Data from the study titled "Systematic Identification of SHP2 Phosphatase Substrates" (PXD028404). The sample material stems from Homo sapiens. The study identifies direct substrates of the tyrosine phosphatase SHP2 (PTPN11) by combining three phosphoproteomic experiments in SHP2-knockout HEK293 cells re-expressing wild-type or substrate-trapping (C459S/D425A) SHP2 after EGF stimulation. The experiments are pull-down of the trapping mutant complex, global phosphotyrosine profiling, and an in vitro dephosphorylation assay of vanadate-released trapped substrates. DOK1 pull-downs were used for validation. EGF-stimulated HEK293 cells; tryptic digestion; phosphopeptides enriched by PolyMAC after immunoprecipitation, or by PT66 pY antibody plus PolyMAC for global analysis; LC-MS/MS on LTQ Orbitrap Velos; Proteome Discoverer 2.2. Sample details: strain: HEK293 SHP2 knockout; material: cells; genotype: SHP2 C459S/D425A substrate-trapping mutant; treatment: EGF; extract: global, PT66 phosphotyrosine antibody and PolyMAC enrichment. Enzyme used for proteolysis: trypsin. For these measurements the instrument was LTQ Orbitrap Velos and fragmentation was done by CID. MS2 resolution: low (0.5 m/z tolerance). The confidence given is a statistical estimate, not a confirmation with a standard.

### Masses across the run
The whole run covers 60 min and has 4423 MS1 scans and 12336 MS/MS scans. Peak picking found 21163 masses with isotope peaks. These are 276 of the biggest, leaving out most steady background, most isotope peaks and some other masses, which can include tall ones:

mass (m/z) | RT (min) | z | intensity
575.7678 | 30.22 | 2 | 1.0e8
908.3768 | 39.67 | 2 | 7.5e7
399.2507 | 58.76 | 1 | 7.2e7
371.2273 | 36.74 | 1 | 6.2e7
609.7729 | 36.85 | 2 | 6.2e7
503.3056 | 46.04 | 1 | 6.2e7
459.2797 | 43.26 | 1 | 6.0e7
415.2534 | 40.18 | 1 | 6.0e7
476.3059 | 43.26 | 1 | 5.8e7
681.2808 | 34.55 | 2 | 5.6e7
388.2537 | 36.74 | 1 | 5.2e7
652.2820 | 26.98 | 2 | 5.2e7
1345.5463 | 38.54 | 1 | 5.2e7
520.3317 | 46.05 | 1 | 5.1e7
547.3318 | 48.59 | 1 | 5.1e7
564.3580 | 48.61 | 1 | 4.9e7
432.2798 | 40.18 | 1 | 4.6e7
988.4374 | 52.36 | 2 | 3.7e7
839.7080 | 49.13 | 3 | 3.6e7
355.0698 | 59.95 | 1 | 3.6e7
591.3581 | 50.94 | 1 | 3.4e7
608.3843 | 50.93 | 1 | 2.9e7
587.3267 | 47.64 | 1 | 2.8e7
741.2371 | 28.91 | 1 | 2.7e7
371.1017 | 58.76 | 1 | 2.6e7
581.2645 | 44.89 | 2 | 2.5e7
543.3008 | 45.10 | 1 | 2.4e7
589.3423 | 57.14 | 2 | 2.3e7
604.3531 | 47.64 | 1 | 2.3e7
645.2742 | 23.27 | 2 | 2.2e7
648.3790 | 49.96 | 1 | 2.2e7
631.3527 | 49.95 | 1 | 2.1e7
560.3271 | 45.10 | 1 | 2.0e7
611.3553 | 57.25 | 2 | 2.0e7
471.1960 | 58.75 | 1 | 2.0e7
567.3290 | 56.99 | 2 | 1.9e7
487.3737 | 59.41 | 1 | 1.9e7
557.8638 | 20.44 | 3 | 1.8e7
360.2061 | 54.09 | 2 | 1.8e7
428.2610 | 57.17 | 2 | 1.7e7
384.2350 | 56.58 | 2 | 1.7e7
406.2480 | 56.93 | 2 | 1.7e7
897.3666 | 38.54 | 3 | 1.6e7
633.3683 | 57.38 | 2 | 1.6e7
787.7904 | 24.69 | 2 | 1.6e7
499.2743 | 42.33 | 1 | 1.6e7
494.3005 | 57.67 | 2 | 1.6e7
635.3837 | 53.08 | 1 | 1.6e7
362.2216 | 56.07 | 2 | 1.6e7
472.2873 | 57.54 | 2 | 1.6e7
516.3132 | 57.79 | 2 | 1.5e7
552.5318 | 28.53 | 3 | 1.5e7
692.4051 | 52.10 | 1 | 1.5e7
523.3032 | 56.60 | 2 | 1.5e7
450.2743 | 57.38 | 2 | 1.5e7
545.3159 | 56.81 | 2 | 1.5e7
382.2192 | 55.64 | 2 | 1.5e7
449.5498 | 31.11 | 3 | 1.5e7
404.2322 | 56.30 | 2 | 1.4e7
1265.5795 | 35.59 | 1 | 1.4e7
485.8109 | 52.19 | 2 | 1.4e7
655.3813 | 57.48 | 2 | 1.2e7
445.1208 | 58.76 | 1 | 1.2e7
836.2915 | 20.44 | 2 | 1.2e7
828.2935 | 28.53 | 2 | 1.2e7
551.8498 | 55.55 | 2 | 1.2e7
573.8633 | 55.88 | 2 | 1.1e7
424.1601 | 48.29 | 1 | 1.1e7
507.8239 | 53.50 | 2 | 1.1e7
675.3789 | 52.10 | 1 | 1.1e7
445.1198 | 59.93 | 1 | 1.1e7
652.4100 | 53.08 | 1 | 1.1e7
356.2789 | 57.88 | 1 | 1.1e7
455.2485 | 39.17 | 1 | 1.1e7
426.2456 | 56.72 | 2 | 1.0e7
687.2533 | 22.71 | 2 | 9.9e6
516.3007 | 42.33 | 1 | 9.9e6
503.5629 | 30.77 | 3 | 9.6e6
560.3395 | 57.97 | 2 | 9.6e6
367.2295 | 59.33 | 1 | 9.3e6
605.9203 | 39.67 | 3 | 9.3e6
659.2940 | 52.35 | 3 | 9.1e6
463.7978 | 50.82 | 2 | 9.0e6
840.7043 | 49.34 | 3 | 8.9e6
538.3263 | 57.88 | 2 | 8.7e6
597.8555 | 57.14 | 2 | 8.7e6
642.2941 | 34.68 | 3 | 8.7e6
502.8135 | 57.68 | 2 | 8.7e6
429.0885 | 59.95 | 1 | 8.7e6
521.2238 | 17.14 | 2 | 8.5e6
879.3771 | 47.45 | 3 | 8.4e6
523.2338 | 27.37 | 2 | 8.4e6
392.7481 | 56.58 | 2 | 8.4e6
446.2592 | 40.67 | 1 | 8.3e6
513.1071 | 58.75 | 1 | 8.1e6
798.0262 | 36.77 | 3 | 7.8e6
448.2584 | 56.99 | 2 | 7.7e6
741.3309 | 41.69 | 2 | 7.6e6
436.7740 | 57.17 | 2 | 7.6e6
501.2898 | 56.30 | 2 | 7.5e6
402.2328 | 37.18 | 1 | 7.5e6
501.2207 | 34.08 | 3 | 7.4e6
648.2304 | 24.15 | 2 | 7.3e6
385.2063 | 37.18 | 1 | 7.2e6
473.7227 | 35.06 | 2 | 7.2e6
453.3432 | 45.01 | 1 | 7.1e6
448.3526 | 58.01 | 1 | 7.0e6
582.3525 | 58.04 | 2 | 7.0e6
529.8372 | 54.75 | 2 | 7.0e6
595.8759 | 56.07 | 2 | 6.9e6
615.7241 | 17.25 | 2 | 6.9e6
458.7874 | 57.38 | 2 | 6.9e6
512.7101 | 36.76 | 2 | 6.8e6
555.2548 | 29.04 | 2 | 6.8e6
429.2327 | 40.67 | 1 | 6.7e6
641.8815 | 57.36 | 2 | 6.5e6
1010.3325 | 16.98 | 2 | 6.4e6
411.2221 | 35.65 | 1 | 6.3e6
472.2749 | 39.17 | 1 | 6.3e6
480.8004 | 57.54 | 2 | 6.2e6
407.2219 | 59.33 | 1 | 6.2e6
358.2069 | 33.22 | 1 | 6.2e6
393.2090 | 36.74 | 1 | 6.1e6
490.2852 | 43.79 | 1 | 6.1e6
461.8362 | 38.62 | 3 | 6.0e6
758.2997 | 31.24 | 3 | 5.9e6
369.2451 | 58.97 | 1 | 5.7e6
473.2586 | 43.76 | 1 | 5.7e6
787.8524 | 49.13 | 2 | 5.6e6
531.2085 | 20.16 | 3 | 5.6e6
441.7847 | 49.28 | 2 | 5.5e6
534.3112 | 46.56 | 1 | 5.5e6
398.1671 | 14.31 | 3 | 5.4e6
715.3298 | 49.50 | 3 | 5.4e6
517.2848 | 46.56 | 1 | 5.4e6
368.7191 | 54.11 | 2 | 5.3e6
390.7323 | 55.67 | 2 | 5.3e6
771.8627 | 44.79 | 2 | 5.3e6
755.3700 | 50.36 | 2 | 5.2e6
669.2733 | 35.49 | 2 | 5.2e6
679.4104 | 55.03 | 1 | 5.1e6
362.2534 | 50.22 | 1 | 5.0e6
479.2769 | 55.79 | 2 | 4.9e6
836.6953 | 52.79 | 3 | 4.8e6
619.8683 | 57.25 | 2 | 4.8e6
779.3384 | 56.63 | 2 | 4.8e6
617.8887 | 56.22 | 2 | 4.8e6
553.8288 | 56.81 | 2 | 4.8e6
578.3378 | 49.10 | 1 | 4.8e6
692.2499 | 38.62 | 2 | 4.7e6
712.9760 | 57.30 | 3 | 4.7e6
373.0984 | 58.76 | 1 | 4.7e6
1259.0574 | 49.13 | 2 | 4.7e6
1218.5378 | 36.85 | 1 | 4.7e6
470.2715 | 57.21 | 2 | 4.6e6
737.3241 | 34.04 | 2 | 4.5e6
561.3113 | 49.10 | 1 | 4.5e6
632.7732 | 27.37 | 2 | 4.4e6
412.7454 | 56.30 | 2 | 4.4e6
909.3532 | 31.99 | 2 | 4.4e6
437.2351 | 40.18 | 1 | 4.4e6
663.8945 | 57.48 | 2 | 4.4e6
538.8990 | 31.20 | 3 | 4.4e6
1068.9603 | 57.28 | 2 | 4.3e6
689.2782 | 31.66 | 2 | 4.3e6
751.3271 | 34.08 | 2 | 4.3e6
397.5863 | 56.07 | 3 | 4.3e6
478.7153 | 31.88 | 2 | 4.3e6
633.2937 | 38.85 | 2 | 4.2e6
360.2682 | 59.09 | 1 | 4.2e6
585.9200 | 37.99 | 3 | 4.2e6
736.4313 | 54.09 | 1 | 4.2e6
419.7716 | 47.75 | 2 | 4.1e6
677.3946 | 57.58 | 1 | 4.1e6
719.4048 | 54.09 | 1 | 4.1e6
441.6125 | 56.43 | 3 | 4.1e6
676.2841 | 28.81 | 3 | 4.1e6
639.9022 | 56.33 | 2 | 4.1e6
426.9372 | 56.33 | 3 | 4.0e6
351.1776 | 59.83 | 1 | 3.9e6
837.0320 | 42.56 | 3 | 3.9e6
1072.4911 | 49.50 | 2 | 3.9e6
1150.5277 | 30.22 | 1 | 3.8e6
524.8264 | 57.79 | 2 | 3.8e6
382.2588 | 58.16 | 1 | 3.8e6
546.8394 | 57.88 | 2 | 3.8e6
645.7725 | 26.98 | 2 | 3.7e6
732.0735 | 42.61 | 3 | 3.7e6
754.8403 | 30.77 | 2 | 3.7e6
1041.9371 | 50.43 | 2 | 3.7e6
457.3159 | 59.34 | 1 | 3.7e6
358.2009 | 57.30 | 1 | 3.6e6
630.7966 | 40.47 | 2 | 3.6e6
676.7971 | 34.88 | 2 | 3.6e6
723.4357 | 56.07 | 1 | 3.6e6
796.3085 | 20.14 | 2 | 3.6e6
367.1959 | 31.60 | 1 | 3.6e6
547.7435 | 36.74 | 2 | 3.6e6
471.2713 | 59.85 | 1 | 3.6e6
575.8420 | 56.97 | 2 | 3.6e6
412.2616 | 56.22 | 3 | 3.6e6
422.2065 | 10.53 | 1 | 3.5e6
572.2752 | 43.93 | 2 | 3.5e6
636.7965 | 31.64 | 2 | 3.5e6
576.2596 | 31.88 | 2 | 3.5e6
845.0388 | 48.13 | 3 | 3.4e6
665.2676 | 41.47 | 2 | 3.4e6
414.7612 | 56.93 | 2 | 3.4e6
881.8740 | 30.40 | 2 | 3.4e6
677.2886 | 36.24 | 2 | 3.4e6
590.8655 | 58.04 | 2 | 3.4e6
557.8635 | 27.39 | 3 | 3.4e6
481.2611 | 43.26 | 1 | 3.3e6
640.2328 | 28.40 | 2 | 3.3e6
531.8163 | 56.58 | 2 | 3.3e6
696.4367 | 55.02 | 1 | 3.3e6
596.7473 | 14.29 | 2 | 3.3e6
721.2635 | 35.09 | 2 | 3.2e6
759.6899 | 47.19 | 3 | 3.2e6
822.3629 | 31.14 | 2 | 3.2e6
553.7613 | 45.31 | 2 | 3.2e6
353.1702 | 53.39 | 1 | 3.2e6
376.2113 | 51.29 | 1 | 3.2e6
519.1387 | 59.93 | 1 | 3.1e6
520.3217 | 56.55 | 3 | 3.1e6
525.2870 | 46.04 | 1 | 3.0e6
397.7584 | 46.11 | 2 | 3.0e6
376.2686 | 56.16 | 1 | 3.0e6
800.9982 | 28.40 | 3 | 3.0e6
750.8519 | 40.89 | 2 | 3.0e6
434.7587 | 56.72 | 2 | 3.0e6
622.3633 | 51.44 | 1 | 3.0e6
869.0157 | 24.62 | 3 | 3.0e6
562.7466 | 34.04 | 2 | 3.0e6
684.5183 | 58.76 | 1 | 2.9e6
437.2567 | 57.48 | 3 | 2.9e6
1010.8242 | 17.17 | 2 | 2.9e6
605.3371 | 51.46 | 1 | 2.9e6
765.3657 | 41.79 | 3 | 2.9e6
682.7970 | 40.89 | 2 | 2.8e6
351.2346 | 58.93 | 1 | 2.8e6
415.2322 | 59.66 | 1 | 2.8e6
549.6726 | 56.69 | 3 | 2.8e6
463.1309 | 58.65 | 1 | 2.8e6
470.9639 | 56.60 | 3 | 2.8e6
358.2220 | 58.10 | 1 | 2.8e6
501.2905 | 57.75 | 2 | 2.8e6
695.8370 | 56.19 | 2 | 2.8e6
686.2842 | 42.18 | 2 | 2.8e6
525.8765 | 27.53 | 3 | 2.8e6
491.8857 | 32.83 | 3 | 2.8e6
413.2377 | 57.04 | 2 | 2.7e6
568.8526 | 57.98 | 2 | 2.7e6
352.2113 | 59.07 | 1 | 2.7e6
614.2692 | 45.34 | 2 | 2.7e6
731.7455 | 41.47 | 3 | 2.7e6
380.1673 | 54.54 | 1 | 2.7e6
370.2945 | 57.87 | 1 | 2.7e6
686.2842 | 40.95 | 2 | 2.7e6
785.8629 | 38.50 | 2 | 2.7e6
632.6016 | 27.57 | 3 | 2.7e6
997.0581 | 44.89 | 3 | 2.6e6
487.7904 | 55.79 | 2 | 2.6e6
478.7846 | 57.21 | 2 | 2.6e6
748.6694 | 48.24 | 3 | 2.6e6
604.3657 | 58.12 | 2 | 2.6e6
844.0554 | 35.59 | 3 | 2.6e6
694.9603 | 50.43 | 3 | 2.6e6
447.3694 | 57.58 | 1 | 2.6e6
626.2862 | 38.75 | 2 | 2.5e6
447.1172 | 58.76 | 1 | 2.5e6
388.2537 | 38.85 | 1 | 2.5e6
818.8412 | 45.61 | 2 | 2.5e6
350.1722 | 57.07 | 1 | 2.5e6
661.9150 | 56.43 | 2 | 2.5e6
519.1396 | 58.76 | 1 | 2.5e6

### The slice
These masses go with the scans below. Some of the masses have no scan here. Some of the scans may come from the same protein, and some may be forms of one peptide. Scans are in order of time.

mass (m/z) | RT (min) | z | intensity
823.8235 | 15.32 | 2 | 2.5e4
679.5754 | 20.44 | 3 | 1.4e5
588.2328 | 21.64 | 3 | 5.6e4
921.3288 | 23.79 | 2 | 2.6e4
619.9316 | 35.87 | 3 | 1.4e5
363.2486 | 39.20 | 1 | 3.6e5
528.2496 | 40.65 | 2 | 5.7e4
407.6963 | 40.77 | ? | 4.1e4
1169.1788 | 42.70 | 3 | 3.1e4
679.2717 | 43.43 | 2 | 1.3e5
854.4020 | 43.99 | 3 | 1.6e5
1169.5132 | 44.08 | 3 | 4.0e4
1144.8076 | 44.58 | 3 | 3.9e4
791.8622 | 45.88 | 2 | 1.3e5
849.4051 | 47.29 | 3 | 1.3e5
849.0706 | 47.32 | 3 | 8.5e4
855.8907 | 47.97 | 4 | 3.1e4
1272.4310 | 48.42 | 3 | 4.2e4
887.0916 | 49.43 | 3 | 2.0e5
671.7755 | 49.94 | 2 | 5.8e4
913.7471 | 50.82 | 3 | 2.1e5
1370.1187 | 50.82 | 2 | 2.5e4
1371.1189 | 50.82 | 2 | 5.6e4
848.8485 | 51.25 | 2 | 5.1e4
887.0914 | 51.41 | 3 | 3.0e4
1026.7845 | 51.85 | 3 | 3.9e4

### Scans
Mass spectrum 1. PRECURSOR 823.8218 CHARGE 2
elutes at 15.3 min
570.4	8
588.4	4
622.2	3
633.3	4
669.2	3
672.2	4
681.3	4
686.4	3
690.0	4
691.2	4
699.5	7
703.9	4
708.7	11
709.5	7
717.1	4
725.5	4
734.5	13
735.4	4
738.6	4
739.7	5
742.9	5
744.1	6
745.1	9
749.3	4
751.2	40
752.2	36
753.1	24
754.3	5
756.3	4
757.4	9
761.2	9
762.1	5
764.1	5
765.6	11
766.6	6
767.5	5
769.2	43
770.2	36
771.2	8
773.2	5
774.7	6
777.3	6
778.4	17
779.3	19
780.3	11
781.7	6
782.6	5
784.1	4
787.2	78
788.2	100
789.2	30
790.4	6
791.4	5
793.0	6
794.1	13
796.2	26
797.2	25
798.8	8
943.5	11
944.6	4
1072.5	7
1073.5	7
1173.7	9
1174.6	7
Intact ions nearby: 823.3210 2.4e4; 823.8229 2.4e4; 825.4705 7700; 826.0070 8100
Interpretation: AASY[Phospho]TEEDENHTAK picked at isotope +1 - 65%; else AAS[Phospho]YTEEDENHTAK picked at isotope +1 - 10%; else AASYT[Phospho]EEDENHTAK picked at isotope +1 - 10%
Source protein: Desmoglein-2 (DSG2, Q14126)
Ion assignments (top candidate):
| m/z | ion |
|---|---|
| 788.2 | y13++ |
| 708.7 | y11++ |
| 943.5 | y8 |
| 1173.7 | y10 |
| 570.4 | y5 |
| 699.5 | y6 |
| 1072.5 | y9 |
| 1174.6 | y10 iso1 |
| 944.6 | y8 iso1 |

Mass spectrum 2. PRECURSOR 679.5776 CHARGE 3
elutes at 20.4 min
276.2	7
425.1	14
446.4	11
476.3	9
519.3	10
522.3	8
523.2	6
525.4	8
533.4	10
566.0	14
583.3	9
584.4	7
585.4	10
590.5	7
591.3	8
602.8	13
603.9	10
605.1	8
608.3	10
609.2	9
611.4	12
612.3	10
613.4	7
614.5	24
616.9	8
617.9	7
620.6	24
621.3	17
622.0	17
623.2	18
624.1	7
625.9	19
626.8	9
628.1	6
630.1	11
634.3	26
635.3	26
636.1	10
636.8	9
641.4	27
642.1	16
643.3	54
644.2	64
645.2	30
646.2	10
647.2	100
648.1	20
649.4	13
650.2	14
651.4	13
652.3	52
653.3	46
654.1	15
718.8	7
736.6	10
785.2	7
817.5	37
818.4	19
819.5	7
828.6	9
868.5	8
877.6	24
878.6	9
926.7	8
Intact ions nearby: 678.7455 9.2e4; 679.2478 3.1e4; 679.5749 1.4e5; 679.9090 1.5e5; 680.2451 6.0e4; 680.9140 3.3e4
Interpretation: ANS[Phospho]DDERPVAS[Phospho]DNDDEK - 65%
Source protein: RNA polymerase-associated protein LEO1 (LEO1, Q8WVC0), if the peptide is right
Ion assignments:
| m/z | ion |
|---|---|
| 647.2 | prec-H3PO4+++ |
| 602.8 | b11-H3PO4++ |
| 519.3 | b10-H3PO4++ |
| 585.4 | y10++ |
| 583.3 | b5 |
| 868.5 | b7 |
| 926.7 | y15++ |
| 718.8 | y12-H2O++ |
| 276.2 | y2 |
| 785.2 | y13++ |

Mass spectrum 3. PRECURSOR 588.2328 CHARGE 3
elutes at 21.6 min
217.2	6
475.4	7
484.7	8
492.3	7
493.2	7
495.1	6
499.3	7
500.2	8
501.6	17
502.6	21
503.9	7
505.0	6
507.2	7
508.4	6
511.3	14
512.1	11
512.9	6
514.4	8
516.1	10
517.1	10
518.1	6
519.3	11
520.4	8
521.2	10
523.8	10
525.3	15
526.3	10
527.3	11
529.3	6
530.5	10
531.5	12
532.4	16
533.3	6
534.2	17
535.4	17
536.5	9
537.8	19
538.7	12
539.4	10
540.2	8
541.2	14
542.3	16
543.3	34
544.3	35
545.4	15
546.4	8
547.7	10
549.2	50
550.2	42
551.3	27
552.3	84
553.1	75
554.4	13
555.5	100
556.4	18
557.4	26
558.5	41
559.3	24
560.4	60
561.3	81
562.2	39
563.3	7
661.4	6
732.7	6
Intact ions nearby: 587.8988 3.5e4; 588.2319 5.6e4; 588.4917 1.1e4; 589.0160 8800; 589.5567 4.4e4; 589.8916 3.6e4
Interpretation: NS[Phospho]STDQGSDEEGSLQK picked at isotope +1 - 20%; else NSS[Phospho]TDQGSDEEGSLQK picked at isotope +1 - 20%; else NSST[Phospho]DQGSDEEGSLQK picked at isotope +1 - 10%
Source protein: General transcription factor 3C polypeptide 1 (GTF3C1, Q12789), if the peptide is right
Ion assignments (top candidate):
| m/z | ion |
|---|---|
| 555.5 | prec-H3PO4+++ |
| 532.4 | y5 |
| 525.3 | y10++ |
| 514.4 | y5-H2O |
| 475.4 | y4 |
| 661.4 | y6 |
| 533.3 | y5 iso1 |

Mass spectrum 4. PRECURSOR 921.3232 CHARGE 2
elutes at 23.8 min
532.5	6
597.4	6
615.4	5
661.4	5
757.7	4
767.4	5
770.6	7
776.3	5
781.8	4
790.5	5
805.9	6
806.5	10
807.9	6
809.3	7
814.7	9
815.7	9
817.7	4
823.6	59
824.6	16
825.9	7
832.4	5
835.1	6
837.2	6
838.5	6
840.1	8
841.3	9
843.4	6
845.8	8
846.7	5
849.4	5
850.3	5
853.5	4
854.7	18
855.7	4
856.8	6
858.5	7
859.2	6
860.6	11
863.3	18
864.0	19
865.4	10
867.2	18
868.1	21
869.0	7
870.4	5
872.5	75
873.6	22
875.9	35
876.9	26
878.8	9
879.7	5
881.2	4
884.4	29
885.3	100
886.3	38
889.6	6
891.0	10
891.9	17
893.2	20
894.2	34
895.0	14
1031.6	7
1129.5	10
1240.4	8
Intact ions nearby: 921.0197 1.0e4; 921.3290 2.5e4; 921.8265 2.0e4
Interpretation: NS[Phospho]STDQGS[Phospho]DEEGSLQK - 35%; else NSS[Phospho]TDQGS[Phospho]DEEGSLQK - 30%; else NSST[Phospho]DQGS[Phospho]DEEGSLQK - 10%
Source protein: General transcription factor 3C polypeptide 1 (GTF3C1, Q12789), if the peptide is right
Ion assignments (top candidate):
| m/z | ion |
|---|---|
| 872.5 | prec-H3PO4++ |
| 1129.5 | y10 |
| 1031.6 | y10-H3PO4 |
| 615.4 | b6-H3PO4 |
| 790.5 | y7 |
| 661.4 | y6 |

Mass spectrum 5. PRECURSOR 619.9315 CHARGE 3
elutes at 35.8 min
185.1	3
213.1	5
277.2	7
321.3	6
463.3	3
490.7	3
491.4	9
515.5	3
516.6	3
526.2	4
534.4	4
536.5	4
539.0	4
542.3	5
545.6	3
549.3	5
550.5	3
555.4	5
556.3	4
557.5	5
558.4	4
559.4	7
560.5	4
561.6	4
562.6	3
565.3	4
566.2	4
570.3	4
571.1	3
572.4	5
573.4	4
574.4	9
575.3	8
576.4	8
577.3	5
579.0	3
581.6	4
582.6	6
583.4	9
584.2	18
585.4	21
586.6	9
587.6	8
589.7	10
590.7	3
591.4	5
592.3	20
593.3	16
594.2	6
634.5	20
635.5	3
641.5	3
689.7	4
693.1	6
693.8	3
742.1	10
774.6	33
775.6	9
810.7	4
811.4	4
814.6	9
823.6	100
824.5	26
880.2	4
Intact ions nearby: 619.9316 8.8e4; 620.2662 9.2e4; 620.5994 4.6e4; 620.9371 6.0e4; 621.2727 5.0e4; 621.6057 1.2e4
Interpretation: VIYSQPS[Phospho]ARS[Phospho]EGEFK - 80%; else VIYS[Phospho]QPS[Phospho]ARSEGEFK - 10%; else VIYS[Phospho]QPSARS[Phospho]EGEFK - 5%
Source protein: Junctional adhesion molecule A (F11R, Q9Y624)
Ion assignments (top candidate):
| m/z | ion |
|---|---|
| 823.6 | y13++ |
| 585.4 | y10-H3PO4++ or y9++ |
| 592.3 | y5-NH3 |
| 634.5 | y10++ |
| 742.1 | y12++ |
| 814.6 | y13-H2O++ |
| 574.4 | b5-NH3 |
| 213.1 | b2 |
| 185.1 | a2 |

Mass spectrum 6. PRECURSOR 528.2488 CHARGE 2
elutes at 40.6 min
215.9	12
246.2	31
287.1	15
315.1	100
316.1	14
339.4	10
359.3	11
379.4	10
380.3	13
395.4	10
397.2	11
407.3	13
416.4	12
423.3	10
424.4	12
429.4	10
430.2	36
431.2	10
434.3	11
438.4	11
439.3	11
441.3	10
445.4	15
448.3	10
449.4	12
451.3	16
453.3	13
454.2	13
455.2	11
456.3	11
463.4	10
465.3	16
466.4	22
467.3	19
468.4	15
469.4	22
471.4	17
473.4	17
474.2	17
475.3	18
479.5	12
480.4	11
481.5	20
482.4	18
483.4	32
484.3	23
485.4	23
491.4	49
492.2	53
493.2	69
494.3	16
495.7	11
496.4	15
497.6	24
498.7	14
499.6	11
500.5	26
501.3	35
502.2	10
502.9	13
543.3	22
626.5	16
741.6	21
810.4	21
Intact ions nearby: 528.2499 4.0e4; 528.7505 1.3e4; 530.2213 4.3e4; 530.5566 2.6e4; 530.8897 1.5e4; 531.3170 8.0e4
Interpretation: Y[Phospho]ADLPGIAR - 99%
Source protein: Dynactin subunit 2 (DCTN2, Q13561)
Ion assignments:
| m/z | ion |
|---|---|
| 315.1 | b2 |
| 430.2 | b3 |
| 246.2 | y2 |
| 543.3 | b4 |
| 741.6 | y7 |
| 810.4 | b7 |
| 626.5 | y6 |
| 287.1 | a2 |
| 496.4 | y5-NH3 |
| 416.4 | y4 |
| 359.3 | y3 |
| 431.2 | b3 iso1 |

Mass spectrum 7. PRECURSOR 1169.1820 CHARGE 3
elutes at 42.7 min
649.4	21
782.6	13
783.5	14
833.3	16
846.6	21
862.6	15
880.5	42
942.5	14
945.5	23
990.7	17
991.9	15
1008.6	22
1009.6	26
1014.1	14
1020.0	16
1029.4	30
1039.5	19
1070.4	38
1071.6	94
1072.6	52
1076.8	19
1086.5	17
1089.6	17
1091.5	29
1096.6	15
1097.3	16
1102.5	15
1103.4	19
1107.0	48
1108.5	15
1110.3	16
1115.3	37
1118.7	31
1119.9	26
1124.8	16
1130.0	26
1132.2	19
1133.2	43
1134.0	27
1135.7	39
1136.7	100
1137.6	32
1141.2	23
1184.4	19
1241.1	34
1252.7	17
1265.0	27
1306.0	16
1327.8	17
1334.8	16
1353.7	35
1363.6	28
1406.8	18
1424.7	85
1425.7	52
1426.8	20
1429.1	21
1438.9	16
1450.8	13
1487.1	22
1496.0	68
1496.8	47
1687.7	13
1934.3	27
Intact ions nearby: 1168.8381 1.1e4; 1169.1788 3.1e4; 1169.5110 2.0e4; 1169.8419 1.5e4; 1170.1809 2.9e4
Interpretation: VEEASPPAVQQPTDPAS[Phospho]PTVATT[Phospho]PEPVGSDAGDK - 85%
Source protein: DNA (cytosine-5)-methyltransferase 3A (DNMT3A, Q9Y6K1)
Ion assignments:
| m/z | ion |
|---|---|
| 1071.6 | y11 |
| 1424.7 | y14 |
| 1496.0 | y29++ |
| 1072.6 | y11 iso1 |
| 1425.7 | y14 iso1 |
| 880.5 | b9 |
| 1353.7 | y13 |
| 1118.7 | b22-H2O++ or b11-H2O |
| 1029.4 | y20++ |
| 1363.6 | y26++ |
| 1008.6 | b10 |
| 1429.1 | b27++ |
| 649.4 | y7 |
| 1086.5 | y21++ |
| 1252.7 | y12 |
| 1020.0 | y20-H2O++ |
| 1334.8 | b13 |
| 991.9 | b19++ |

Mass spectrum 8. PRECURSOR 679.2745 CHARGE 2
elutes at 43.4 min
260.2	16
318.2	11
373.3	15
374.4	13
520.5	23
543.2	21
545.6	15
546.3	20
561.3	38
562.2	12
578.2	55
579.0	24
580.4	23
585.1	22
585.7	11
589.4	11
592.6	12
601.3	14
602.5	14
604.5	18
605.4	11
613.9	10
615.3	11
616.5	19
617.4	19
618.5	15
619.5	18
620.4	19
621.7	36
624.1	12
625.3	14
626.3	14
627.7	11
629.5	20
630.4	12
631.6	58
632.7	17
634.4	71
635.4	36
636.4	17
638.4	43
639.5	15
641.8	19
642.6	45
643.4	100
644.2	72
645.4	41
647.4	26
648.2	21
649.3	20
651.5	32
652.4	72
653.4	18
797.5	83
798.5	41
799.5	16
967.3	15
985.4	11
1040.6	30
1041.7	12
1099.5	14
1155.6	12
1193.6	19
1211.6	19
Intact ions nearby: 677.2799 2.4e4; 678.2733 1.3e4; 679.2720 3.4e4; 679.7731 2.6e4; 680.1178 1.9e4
Interpretation: DSDY[Phospho]YNM[Oxidation]LLK - 99%
Source protein: AP-2 complex subunit beta (AP2B1, P63010)
Ion assignments:
| m/z | ion |
|---|---|
| 797.5 | y6 |
| 634.4 | y5 |
| 578.2 | y8++ |
| 798.5 | y6 iso1 |
| 561.3 | b4 |
| 635.4 | y5 iso1 |
| 1040.6 | y7 |
| 520.5 | y4 |
| 543.2 | b4-H2O |
| 1211.6 | b9 |
| 1193.6 | b9-H2O |
| 260.2 | y2 |
| 967.3 | b7-H2O |
| 373.3 | y3 |
| 1041.7 | y7 iso1 |
| 1155.6 | y8 |
| 562.2 | b4 iso1 |
| 318.2 | b3 |
| 985.4 | b7 |

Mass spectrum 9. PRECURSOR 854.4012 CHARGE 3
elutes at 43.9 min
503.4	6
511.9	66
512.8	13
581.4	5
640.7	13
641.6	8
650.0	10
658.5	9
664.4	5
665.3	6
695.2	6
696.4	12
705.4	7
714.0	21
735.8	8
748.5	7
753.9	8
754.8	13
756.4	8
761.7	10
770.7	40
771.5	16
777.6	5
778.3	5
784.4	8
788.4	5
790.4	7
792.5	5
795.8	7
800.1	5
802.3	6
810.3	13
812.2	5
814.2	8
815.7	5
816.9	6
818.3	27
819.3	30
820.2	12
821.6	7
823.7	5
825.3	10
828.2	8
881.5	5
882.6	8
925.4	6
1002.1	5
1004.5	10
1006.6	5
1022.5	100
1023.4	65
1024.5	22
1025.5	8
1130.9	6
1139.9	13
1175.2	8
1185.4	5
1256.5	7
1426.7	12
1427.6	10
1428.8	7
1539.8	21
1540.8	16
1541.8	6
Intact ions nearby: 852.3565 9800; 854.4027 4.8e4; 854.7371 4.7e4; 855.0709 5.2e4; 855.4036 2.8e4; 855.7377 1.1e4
Interpretation: VLAPASTLQSSY[Phospho]QIPTENSM[Oxidation]TAR - 70%; else VLAPASTLQS[Phospho]SYQIPTENSM[Oxidation]TAR - 5%; else VLAPASTLQSS[Phospho]YQIPTENSM[Oxidation]TAR - 5%
Source protein: Desmoglein-2 (DSG2, Q14126)
Ion assignments (top candidate):
| m/z | ion |
|---|---|
| 1022.5 | y9 |
| 511.9 | y9++ |
| 1023.4 | y9 iso1 |
| 770.7 | b14++ |
| 819.3 | b15++ |
| 1539.8 | b14 |
| 714.0 | b13++ |
| 1540.8 | b14 iso1 |
| 1139.9 | y20++ |
| 1426.7 | b13 |
| 650.0 | b12++ |
| 1427.6 | b13 iso1 |
| 1004.5 | y9-H2O |
| 1175.2 | y21++ |
| 753.9 | y12++ |
| 695.2 | y6 |
| 925.4 | y8 |
| 881.5 | b9 |
| 788.4 | y13-H2O++ |
| 581.4 | y5 |

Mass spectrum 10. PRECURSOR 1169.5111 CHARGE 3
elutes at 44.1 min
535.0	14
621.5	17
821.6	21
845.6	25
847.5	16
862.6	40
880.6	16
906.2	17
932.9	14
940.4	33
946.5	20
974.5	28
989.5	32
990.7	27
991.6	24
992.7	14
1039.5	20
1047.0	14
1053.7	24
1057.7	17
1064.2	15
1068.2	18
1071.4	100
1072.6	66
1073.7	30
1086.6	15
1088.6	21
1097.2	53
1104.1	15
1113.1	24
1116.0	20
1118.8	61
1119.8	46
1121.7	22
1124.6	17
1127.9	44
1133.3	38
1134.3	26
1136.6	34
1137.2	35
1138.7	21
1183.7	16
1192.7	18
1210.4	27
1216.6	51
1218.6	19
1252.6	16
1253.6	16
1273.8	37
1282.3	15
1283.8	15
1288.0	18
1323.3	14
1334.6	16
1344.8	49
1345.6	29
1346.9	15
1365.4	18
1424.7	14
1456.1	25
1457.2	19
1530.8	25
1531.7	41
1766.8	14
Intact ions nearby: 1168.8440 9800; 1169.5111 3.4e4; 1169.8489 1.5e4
Interpretation: VEEAS[Phospho]PPAVQQPTDPAS[Phospho]PTVATTPEPVGSDAGDK picked at isotope +1 - 65%; else VEEAS[Phospho]PPAVQQPT[Phospho]DPASPTVATTPEPVGSDAGDK picked at isotope +1 - 20%
Source protein: DNA (cytosine-5)-methyltransferase 3A (DNMT3A, Q9Y6K1)
Ion assignments (top candidate):
| m/z | ion |
|---|---|
| 1071.4 | y11 |
| 1072.6 | y11 iso1 |
| 1118.8 | b22-H3PO4++ |
| 1097.2 | y22++ |
| 1216.6 | b11 |
| 1344.8 | y14 |
| 862.6 | b9-H3PO4 |
| 1273.8 | y13 or y25++ |
| 1136.6 | prec-H3PO4+++ |
| 940.4 | y19++ |
| 1345.6 | y14 iso1 |
| 974.5 | y10 |
| 845.6 | y9 |
| 1456.1 | y29++ |
| 1088.6 | b10 |
| 821.6 | y17++ |
| 1068.2 | b21-H3PO4++ |
| 1282.3 | b25-H3PO4++ |
| 1323.3 | y26++ |
| 1766.8 | b17-H3PO4 |

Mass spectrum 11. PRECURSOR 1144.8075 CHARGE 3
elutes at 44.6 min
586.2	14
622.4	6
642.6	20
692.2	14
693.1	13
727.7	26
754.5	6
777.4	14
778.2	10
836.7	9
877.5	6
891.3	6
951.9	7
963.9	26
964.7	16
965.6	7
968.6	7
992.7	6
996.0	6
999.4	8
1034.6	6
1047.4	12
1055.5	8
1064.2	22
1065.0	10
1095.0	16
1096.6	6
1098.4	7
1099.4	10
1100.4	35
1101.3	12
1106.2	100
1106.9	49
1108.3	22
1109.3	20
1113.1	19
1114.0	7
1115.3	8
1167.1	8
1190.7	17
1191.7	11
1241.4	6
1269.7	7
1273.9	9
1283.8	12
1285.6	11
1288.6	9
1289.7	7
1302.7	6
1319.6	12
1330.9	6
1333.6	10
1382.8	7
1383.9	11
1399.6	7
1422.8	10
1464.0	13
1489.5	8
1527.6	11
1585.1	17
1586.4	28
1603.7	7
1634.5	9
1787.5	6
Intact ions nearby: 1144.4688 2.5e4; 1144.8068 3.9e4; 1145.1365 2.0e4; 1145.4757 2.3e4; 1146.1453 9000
Interpretation: GDMSDEDDENEFFDAPEIIT[Phospho]MPEN[Deamidated]LGHKR - 25%; else GDMSDEDDENEFFDAPEIIT[Phospho]MPENLGHKR picked at isotope +1 - 25%
Source protein: Oxysterol-binding protein 1 (OSBP, P22059), if the peptide is right
Ion assignments (top candidate):
| m/z | ion |
|---|---|
| 1108.3 | b10 |
| 1464.0 | y24++ |
| 1167.1 | b20-H2O++ |
| 1098.4 | y18++ |
| 1399.6 | y23++ |

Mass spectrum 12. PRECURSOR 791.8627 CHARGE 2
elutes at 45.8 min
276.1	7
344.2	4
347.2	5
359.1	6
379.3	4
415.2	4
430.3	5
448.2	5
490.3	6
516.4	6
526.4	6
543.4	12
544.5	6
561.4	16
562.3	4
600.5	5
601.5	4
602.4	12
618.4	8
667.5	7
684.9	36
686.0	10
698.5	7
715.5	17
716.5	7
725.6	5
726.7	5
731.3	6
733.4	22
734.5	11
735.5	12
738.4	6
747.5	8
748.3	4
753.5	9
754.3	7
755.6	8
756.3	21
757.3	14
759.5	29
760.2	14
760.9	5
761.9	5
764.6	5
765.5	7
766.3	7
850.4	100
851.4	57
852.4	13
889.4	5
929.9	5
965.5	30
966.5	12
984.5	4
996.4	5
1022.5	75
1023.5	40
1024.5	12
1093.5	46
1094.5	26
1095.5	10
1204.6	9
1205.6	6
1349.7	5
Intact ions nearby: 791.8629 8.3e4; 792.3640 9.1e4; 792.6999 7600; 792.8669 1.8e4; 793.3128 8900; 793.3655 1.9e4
Interpretation: LTFQAGDPY[Phospho]YISK - 60%; else LTFQAGDPYY[Phospho]ISK - 35%
Source protein: DNA (cytosine-5)-methyltransferase 3A (DNMT3A, Q9Y6K1)
Ion assignments (top candidate):
| m/z | ion |
|---|---|
| 850.4 | y6 |
| 1022.5 | y8 |
| 851.4 | y6 iso1 |
| 1093.5 | y9 |
| 1023.5 | y8 iso1 |
| 684.9 | y11++ |
| 965.5 | y7 |
| 1094.5 | y9 iso1 |
| 733.4 | b7 |
| 715.5 | b7-H2O |
| 561.4 | b5 |
| 735.5 | y12++ |
| 966.5 | y7 iso1 |
| 543.4 | b5-H2O |
| 602.4 | y10-H2O++ |
| 734.5 | b7 iso1 |
| 753.5 | y5 |
| 1204.6 | y10-NH3 |
| 618.4 | b6 |
| 490.3 | b4 |
| 1205.6 | y10-NH3 iso1 |
| 347.2 | y3 |
| 1349.7 | b11 |
| 600.5 | b6-H2O |
| 344.2 | b3-H2O |
| 562.3 | b5 iso1 |

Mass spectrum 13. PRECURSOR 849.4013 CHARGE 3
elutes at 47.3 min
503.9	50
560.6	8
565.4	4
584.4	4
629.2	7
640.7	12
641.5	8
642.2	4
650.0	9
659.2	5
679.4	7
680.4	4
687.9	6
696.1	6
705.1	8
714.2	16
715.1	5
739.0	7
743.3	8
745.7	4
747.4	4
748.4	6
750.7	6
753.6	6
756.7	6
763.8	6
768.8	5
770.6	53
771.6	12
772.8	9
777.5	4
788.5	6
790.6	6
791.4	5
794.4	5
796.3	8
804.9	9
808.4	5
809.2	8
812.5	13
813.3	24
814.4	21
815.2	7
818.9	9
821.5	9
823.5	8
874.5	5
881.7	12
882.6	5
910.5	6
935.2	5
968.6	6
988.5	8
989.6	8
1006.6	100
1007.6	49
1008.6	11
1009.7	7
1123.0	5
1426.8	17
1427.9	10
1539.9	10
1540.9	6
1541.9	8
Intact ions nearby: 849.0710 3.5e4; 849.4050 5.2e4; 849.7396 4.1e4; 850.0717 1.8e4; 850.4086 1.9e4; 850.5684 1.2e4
Interpretation: VLAPASTLQSSY[Phospho]QIPTENSMTAR picked at isotope +1 - 75%; else VLAPASTLQSSY[Phospho]QIPTEN[Deamidated]SMTAR - 5%
Source protein: Desmoglein-2 (DSG2, Q14126), if the peptide is right
Ion assignments (top candidate):
| m/z | ion |
|---|---|
| 1006.6 | y9 |
| 770.6 | b14++ |
| 503.9 | y9++ |
| 1007.6 | y9 iso1 |
| 1426.8 | b13 |
| 714.2 | b13++ |
| 881.7 | b9 |
| 1539.9 | b14 |
| 1427.9 | b13 iso1 |
| 650.0 | b12++ |
| 818.9 | b15++ |
| 988.5 | y9-H2O |
| 705.1 | b13-H2O++ |
| 560.6 | y10++ |
| 679.4 | y6 |
| 753.6 | b8 |
| 968.6 | b10 |
| 1540.9 | b14 iso1 |
| 808.4 | y7 |
| 882.6 | b9 iso1 |
| 565.4 | y5 |

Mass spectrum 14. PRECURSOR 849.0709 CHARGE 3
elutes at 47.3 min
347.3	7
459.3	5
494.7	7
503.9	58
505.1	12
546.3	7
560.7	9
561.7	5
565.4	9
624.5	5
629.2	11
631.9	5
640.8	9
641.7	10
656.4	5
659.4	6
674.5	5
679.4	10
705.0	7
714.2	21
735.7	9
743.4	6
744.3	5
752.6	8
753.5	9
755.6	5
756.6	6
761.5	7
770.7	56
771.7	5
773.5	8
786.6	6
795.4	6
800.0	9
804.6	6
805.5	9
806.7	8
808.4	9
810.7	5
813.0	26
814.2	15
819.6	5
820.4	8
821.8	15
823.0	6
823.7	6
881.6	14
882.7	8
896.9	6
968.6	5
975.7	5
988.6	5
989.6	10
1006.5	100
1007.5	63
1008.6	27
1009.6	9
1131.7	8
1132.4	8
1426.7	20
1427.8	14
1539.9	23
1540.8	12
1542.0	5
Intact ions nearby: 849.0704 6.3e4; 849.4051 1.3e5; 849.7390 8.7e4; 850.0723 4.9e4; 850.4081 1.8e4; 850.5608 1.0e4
Interpretation: VLAPASTLQSSY[Phospho]QIPTENSMTAR - 80%; else VLAPASTLQSS[Phospho]YQIPTENSMTAR - 15%
Source protein: Desmoglein-2 (DSG2, Q14126)
Ion assignments (top candidate):
| m/z | ion |
|---|---|
| 1006.5 | y9 |
| 1007.5 | y9 iso1 |
| 503.9 | y9++ |
| 770.7 | b14++ |
| 1539.9 | b14 |
| 714.2 | b13++ |
| 1426.7 | b13 |
| 881.6 | b9 |
| 1427.8 | b13 iso1 |
| 1540.8 | b14 iso1 |
| 679.4 | y6 |
| 753.5 | b8 |
| 565.4 | y5 |
| 640.8 | b12-H2O++ |
| 808.4 | y7 |
| 1131.7 | y20++ |
| 882.7 | b9 iso1 |
| 761.5 | b14-H2O++ |
| 705.0 | b13-H2O++ |
| 347.3 | y3 |
| 896.9 | y15++ |
| 624.5 | y11++ |
| 968.6 | b10 |

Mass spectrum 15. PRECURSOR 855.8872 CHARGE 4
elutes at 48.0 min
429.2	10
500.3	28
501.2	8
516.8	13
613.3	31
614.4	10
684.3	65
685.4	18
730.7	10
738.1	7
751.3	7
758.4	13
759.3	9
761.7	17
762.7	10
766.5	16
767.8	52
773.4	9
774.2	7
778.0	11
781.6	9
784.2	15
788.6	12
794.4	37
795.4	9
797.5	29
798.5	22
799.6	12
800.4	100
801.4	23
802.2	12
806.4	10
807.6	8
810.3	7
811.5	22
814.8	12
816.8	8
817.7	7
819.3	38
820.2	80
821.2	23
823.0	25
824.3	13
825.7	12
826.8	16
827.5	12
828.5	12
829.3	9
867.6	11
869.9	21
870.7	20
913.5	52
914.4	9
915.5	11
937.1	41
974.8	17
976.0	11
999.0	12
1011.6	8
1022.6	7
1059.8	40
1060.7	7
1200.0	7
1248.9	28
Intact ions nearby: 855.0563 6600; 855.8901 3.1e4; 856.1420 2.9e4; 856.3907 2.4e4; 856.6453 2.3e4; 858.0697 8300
Interpretation: [Acetyl]-ADEAALALQPGGS[Phospho]PSAAGADREAASS[Phospho]PAGEPLRK - 60%; else [Acetyl]-ADEAALALQPGGS[Phospho]PSAAGADREAAS[Phospho]SPAGEPLRK - 20%; else [Acetyl]-ADEAALALQPGGS[Phospho]PS[Phospho]AAGADREAASSPAGEPLRK - 10%
Source protein: NAD-dependent protein deacetylase sirtuin-1 (SIRT1, Q96EB6)
Ion assignments (top candidate):
| m/z | ion |
|---|---|
| 800.4 | y24+++ or y25-H3PO4+++ |
| 684.3 | b7 |
| 913.5 | y27+++ |
| 937.1 | b20++ or y28+++ |
| 1059.8 | y21++ |
| 819.3 | y16-H3PO4++ |
| 613.3 | b6 |
| 797.5 | b8 |
| 500.3 | b5 |
| 1248.9 | y25++ |
| 685.4 | b7 iso1 |
| 766.5 | b17-H3PO4++ |
| 867.6 | y8 |
| 614.4 | b6 iso1 |
| 806.4 | b17-H2O++ |
| 429.2 | b4 |
| 781.6 | y23+++ |
| 501.2 | b5 iso1 |
| 1022.6 | b10 |

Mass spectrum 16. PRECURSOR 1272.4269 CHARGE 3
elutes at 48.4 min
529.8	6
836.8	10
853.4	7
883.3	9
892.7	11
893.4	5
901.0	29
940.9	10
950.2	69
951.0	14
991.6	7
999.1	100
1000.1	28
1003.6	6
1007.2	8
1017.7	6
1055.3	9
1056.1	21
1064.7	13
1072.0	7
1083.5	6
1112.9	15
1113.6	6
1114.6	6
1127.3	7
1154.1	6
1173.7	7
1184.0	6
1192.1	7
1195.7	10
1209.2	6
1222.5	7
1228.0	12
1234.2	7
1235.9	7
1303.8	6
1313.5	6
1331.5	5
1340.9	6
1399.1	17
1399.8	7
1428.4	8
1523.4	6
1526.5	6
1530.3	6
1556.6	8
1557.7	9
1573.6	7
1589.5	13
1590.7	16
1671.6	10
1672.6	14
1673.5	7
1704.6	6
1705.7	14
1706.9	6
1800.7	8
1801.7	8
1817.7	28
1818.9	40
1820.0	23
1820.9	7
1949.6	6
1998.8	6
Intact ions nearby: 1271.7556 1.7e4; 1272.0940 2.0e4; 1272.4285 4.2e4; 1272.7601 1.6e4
Interpretation: no reliable match

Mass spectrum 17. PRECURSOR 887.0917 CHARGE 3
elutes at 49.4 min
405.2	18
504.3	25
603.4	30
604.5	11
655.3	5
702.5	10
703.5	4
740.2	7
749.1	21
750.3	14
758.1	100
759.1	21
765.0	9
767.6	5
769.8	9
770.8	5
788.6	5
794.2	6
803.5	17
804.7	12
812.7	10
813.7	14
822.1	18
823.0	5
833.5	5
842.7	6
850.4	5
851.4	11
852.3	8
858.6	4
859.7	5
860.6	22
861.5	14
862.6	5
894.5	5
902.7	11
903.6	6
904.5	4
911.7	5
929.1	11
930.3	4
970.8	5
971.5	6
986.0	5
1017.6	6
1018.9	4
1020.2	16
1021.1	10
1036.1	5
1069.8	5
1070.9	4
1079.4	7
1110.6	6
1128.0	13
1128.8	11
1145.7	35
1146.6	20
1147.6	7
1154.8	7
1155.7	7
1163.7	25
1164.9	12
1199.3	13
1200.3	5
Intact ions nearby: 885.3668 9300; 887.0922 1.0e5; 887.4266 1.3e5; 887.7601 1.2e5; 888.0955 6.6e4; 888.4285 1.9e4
Interpretation: VYAPASTLVDQPY[Phospho]ANEGTVVVTER - 95%
Source protein: Desmoglein-2 (DSG2, Q14126)
Ion assignments:
| m/z | ion |
|---|---|
| 758.1 | y13++ |
| 1145.7 | b11 |
| 603.4 | y5 |
| 1163.7 | y21++ |
| 504.3 | y4 |
| 860.6 | y8 |
| 749.1 | y13-H2O++ |
| 1146.6 | b11 iso1 |
| 822.1 | y14++ |
| 405.2 | y3 |
| 803.5 | y7 or b8 |
| 1020.2 | b19-H2O++ |
| 861.5 | y8 iso1 |
| 1199.3 | y22++ |
| 1128.0 | b21++ |
| 604.5 | y5 iso1 |
| 929.1 | y16++ or b17++ |
| 902.7 | b9 |
| 702.5 | y6 |
| 971.5 | y9-H2O |
| 1017.6 | b10 |
| 903.6 | b9 iso1 |
| 1036.1 | y18++ |
| 703.5 | y6 iso1 |

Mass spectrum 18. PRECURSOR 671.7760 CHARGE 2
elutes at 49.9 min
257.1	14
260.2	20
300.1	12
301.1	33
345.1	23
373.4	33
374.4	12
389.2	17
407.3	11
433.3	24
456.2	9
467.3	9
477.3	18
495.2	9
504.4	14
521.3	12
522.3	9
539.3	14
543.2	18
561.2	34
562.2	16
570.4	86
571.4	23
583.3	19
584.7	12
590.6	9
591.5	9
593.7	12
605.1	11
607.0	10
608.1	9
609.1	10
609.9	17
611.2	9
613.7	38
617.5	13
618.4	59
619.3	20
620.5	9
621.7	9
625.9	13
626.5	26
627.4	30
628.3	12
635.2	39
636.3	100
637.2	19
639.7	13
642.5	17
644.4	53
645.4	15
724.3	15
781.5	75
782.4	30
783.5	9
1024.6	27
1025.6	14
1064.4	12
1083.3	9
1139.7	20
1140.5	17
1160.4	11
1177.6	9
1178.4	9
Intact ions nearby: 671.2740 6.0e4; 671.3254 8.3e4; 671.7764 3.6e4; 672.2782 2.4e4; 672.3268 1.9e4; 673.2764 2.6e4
Interpretation: DSDY[Phospho]YNMLLK picked at isotope +1 - 99%
Source protein: AP-2 complex subunit beta (AP2B1, P63010)
Ion assignments:
| m/z | ion |
|---|---|
| 570.4 | y8++ |
| 781.5 | y6 |
| 618.4 | y5 |
| 613.7 | y9++ |
| 561.2 | b4 |
| 373.4 | y3 |
| 782.4 | y6 iso1 |
| 1024.6 | y7 |
| 619.3 | y5 iso1 |
| 1139.7 | y8 |
| 260.2 | y2 |
| 543.2 | b4-H2O |
| 1140.5 | y8 iso1 |
| 562.2 | b4 iso1 |
| 724.3 | b5 |
| 1025.6 | y7 iso1 |
| 504.4 | y4 |
| 1064.4 | b8-H2O |
| 300.1 | b3-H2O |

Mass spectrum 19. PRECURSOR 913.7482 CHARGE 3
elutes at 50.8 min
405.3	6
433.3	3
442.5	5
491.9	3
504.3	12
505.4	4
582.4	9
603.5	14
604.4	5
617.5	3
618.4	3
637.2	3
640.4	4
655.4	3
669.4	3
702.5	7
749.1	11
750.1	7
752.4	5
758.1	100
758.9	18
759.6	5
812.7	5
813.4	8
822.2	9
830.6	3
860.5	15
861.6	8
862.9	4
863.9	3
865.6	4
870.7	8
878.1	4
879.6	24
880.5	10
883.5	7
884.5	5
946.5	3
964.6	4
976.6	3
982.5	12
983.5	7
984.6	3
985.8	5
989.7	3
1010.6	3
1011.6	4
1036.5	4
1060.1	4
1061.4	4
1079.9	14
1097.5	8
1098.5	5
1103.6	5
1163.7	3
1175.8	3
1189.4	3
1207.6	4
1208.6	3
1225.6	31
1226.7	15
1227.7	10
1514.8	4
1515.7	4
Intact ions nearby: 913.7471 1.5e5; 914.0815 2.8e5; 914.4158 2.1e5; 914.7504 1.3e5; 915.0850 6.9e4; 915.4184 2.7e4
Relative to scan 17, the neutral mass is about 79.97 Da heavier. Recurring here: scan 17's y3, y4, y5, y6, y8, y13++, y14++ and y21++. Shifted by that mass: that scan's b9 to 982.5, b10 to 1097.5, b11 to 1225.6.
Interpretation: VY[Phospho]APASTLVDQPY[Phospho]ANEGTVVVTER - 98%
Source protein: Desmoglein-2 (DSG2, Q14126)
Ion assignments:
| m/z | ion |
|---|---|
| 758.1 | y13++ |
| 1225.6 | b11 |
| 879.6 | y15++ |
| 860.5 | y8 |
| 1226.7 | b11 iso1 |
| 603.5 | y5 |
| 1079.9 | y19++ |
| 504.3 | y4 |
| 982.5 | b9 |
| 749.1 | y13-H2O++ |
| 582.4 | b5 |
| 822.2 | y14++ |
| 870.7 | y15-H2O++ |
| 1097.5 | b10 |
| 861.6 | y8 iso1 |
| 883.5 | b8 |
| 983.5 | b9 iso1 |
| 702.5 | y6 |
| 405.3 | y3 |
| 1098.5 | b10 iso1 |
| 604.4 | y5 iso1 |
| 1103.6 | y10 |
| 1514.8 | y13 |
| 505.4 | y4 iso1 |
| 964.6 | b9-H2O |
| 1515.7 | y13 iso1 |
| 1207.6 | b11-H2O |
| 669.4 | b6 |
| 989.7 | y9 |
| 1163.7 | y21++ |

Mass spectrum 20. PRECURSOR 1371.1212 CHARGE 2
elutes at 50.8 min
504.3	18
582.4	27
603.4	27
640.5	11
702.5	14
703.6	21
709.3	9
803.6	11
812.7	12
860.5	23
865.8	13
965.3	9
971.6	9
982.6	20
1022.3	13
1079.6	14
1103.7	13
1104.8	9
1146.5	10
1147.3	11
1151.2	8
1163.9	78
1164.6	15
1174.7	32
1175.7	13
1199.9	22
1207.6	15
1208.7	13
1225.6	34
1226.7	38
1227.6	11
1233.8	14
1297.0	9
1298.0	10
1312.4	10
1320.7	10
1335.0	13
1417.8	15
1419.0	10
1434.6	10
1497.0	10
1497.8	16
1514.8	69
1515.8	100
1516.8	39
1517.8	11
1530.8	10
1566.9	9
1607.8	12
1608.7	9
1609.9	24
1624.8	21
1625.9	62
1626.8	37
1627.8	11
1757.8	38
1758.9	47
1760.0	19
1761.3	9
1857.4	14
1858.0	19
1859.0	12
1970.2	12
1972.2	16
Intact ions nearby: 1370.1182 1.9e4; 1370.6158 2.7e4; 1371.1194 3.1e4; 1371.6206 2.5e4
Interpretation: VY[Phospho]APASTLVDQPY[Phospho]ANEGTVVVTER picked at isotope +2 - 80%; else VYAPAS[Phospho]TLVDQPY[Phospho]ANEGTVVVTER picked at isotope +2 - 10%; else VYAPAST[Phospho]LVDQPY[Phospho]ANEGTVVVTER picked at isotope +2 - 5%
Source protein: Desmoglein-2 (DSG2, Q14126)
Ion assignments (top candidate):
| m/z | ion |
|---|---|
| 1163.9 | y21++ |
| 1514.8 | y13 |
| 1758.9 | y15 iso1 |
| 1757.8 | y15 |
| 1225.6 | b11 |
| 1174.7 | y11 |
| 582.4 | b5 |
| 603.4 | y5 |
| 860.5 | y8 |
| 1624.8 | y14-H2O |
| 982.6 | b9 |
| 504.3 | y4 |
| 1207.6 | b11-H2O |
| 1417.8 | y12 |
| 702.5 | y6 |
| 1079.6 | b10-H2O |
| 1103.7 | y10 |
| 1175.7 | y11 iso1 |
| 803.6 | y7 |
| 1419.0 | y12 iso1 |
| 1320.7 | y23++ |
| 1104.8 | y10 iso1 |
| 971.6 | y9-H2O |

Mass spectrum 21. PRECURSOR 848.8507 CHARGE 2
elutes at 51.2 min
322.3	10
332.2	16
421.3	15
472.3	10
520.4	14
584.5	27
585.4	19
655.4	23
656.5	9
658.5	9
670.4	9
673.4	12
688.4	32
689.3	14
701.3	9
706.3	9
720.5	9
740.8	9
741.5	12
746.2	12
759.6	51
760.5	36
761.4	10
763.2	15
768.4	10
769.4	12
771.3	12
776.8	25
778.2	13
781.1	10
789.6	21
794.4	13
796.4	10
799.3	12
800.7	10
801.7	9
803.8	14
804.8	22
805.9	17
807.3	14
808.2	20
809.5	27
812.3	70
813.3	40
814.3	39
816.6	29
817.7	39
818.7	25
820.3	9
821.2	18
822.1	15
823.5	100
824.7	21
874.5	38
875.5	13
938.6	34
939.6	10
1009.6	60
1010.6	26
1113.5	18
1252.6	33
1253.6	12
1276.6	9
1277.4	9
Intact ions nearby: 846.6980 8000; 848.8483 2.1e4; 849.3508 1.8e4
Interpretation: SEDIY[Phospho]ADPAAYVM[Oxidation]R - 99%
Source protein: Pleckstrin homology domain-containing family A member 6 (PLEKHA6, Q9Y2H5)
Ion assignments:
| m/z | ion |
|---|---|
| 823.5 | y7 |
| 1009.6 | y9 |
| 759.6 | b6 |
| 874.5 | b7 |
| 938.6 | y8 |
| 1252.6 | y10 |
| 688.4 | b5 |
| 584.5 | y4 |
| 1010.6 | y9 iso1 |
| 655.4 | y5 |
| 824.7 | y7 iso1 |
| 1113.5 | b10 |
| 332.2 | b3 |
| 421.3 | y3 |
| 689.3 | b5 iso1 |
| 875.5 | b7 iso1 |
| 1253.6 | y10 iso1 |
| 939.6 | y8 iso1 |
| 322.3 | y2 |
| 656.5 | y5 iso1 |
| 1276.6 | b11 |
| 670.4 | b5-H2O |

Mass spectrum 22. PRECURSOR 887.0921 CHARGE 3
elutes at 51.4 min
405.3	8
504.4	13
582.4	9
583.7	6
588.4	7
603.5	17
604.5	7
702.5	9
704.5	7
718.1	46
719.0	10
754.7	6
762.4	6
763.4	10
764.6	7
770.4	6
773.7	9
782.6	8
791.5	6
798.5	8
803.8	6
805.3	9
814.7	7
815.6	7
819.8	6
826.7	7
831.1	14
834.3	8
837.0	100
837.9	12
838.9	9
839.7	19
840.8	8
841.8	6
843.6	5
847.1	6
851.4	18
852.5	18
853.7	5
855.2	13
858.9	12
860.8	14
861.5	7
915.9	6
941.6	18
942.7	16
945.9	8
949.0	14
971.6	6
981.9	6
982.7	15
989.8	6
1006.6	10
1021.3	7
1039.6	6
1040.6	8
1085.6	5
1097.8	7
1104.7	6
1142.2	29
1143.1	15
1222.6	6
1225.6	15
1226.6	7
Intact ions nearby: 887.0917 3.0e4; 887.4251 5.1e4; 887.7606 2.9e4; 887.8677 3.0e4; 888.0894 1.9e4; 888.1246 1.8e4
Same precursor as scan 17, but 2 min later. A modification may sit on another residue here, which would move the fragments between the two sites. Recurring here: that scan's y3, y4, y5, y6 and y8.
Interpretation: VY[Phospho]APASTLVDQPYANEGTVVVTER - 85%; else VYAPAS[Phospho]TLVDQPYANEGTVVVTER - 10%
Source protein: Desmoglein-2 (DSG2, Q14126)
Ion assignments (top candidate):
| m/z | ion |
|---|---|
| 718.1 | y13++ |
| 839.7 | y15++ |
| 603.5 | y5 |
| 982.7 | b9 |
| 1225.6 | b11 |
| 860.8 | y8 |
| 504.4 | y4 |
| 582.4 | b5 |
| 702.5 | y6 |
| 945.9 | y17++ |
| 405.3 | y3 |
| 1226.6 | b11 iso1 |
| 604.5 | y5 iso1 |
| 1097.8 | b10 |
| 1039.6 | y19++ |
| 989.8 | y9 |
| 770.4 | b7 |
| 843.6 | y8-NH3 |

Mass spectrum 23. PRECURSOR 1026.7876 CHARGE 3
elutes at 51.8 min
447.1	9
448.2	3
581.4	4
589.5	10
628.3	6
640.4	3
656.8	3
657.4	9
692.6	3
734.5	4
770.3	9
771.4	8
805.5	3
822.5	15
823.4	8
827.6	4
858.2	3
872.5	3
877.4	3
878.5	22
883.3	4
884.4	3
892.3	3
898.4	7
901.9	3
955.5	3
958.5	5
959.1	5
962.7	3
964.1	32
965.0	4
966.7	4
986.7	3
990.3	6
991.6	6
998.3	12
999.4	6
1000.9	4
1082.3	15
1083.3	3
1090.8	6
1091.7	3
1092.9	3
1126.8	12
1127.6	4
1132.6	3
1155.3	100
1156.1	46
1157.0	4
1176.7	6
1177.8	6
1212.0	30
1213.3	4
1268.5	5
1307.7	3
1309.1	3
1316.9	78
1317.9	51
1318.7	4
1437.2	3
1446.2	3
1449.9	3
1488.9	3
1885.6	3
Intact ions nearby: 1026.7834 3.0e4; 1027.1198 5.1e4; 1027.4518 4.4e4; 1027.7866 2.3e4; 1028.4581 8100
Interpretation: [Acetyl]-M[Oxidation]QEPLLGAEGPDY[Phospho]DTFPEKPPPSPGDR - 98%
Source protein: Solute carrier family 2, facilitated glucose transporter member 6 (SLC2A6, Q9UGQ3)
Ion assignments:
| m/z | ion |
|---|---|
| 1155.3 | y21++ |
| 1316.9 | y24++ |
| 964.1 | y26+++ |
| 1212.0 | y22++ |
| 878.5 | b15++ |
| 822.5 | y8 |
| 1082.3 | y19-H2O++ or y19-NH3++ |
| 1126.8 | y20++ |
| 998.3 | y17++ |
| 657.4 | b5 |
| 447.1 | b3 |
| 823.4 | y8 iso1 |
| 898.4 | b8 |
| 628.3 | y6 |
| 1176.7 | y11 |
| 991.6 | b17-H2O++ |
| 448.2 | b3 iso1 |
| 1309.1 | b23-H2O++ |

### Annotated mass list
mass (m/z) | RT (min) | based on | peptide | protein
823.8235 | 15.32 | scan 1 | AASY[Phospho]TEEDENHTAK picked at isotope +1 (site uncertain) | DSG2
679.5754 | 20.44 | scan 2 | ANS[Phospho]DDERPVAS[Phospho]DNDDEK (uncertain) | LEO1, if the peptide is right
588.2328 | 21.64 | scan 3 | NS[Phospho]STDQGSDEEGSLQK picked at isotope +1 (only a guess) | GTF3C1, if the peptide is right
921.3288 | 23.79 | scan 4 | NS[Phospho]STDQGS[Phospho]DEEGSLQK (only a guess) | GTF3C1, if the peptide is right
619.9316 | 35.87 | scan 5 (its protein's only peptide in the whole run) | VIYSQPS[Phospho]ARS[Phospho]EGEFK (site uncertain) | F11R (rests on one peptide)
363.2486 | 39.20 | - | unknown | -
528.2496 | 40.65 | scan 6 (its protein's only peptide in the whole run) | Y[Phospho]ADLPGIAR | DCTN2 (rests on one peptide)
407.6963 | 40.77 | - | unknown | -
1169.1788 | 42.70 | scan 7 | VEEASPPAVQQPTDPAS[Phospho]PTVATT[Phospho]PEPVGSDAGDK | DNMT3A
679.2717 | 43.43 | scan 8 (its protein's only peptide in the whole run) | DSDY[Phospho]YNM[Oxidation]LLK | AP2B1 (rests on one peptide)
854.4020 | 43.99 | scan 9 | VLAPASTLQSSY[Phospho]QIPTENSM[Oxidation]TAR (site uncertain) | DSG2
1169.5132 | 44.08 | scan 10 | VEEAS[Phospho]PPAVQQPTDPAS[Phospho]PTVATTPEPVGSDAGDK picked at isotope +1 (site uncertain) | DNMT3A
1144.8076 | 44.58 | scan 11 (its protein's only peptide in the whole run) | GDMSDEDDENEFFDAPEIIT[Phospho]MPEN[Deamidated]LGHKR (only a guess) | OSBP, if the peptide is right (rests on one peptide)
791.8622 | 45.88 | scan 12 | LTFQAGDPY[Phospho]YISK (site uncertain) | DNMT3A
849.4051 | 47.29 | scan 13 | VLAPASTLQSSY[Phospho]QIPTENSMTAR picked at isotope +1 (uncertain) | DSG2, if the peptide is right
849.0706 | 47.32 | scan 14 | VLAPASTLQSSY[Phospho]QIPTENSMTAR (site uncertain) | DSG2
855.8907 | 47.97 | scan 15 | [Acetyl]-ADEAALALQPGGS[Phospho]PSAAGADREAASS[Phospho]PAGEPLRK (site uncertain) | SIRT1
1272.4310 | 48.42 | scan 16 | unknown | -
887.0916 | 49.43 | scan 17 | VYAPASTLVDQPY[Phospho]ANEGTVVVTER | DSG2
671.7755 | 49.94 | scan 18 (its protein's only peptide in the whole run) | DSDY[Phospho]YNMLLK picked at isotope +1 | AP2B1 (rests on one peptide)
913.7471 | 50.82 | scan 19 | VY[Phospho]APASTLVDQPY[Phospho]ANEGTVVVTER | DSG2
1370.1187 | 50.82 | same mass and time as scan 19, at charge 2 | VY[Phospho]APASTLVDQPY[Phospho]ANEGTVVVTER | DSG2
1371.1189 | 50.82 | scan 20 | VY[Phospho]APASTLVDQPY[Phospho]ANEGTVVVTER picked at isotope +2 (site uncertain) | DSG2
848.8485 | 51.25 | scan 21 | SEDIY[Phospho]ADPAAYVM[Oxidation]R | PLEKHA6
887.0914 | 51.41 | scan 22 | VY[Phospho]APASTLVDQPYANEGTVVVTER (site uncertain) | DSG2
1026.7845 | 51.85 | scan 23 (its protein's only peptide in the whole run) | [Acetyl]-M[Oxidation]QEPLLGAEGPDY[Phospho]DTFPEKPPPSPGDR | SLC2A6 (rests on one peptide)

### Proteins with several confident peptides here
- Scans 1, 9, 14, 17, 19, 20 and 22: 3 peptides of Desmoglein-2 (DSG2, Q14126). These scans cover residues 780-793, 967-990 and 1050-1072 of its 1118 residues. Scan 13 may belong here too.
- Scans 7, 10 and 12: 2 peptides of DNA (cytosine-5)-methyltransferase 3A (DNMT3A, Q9Y6K1). These scans cover residues 188-200 and 239-272 of its 912 residues.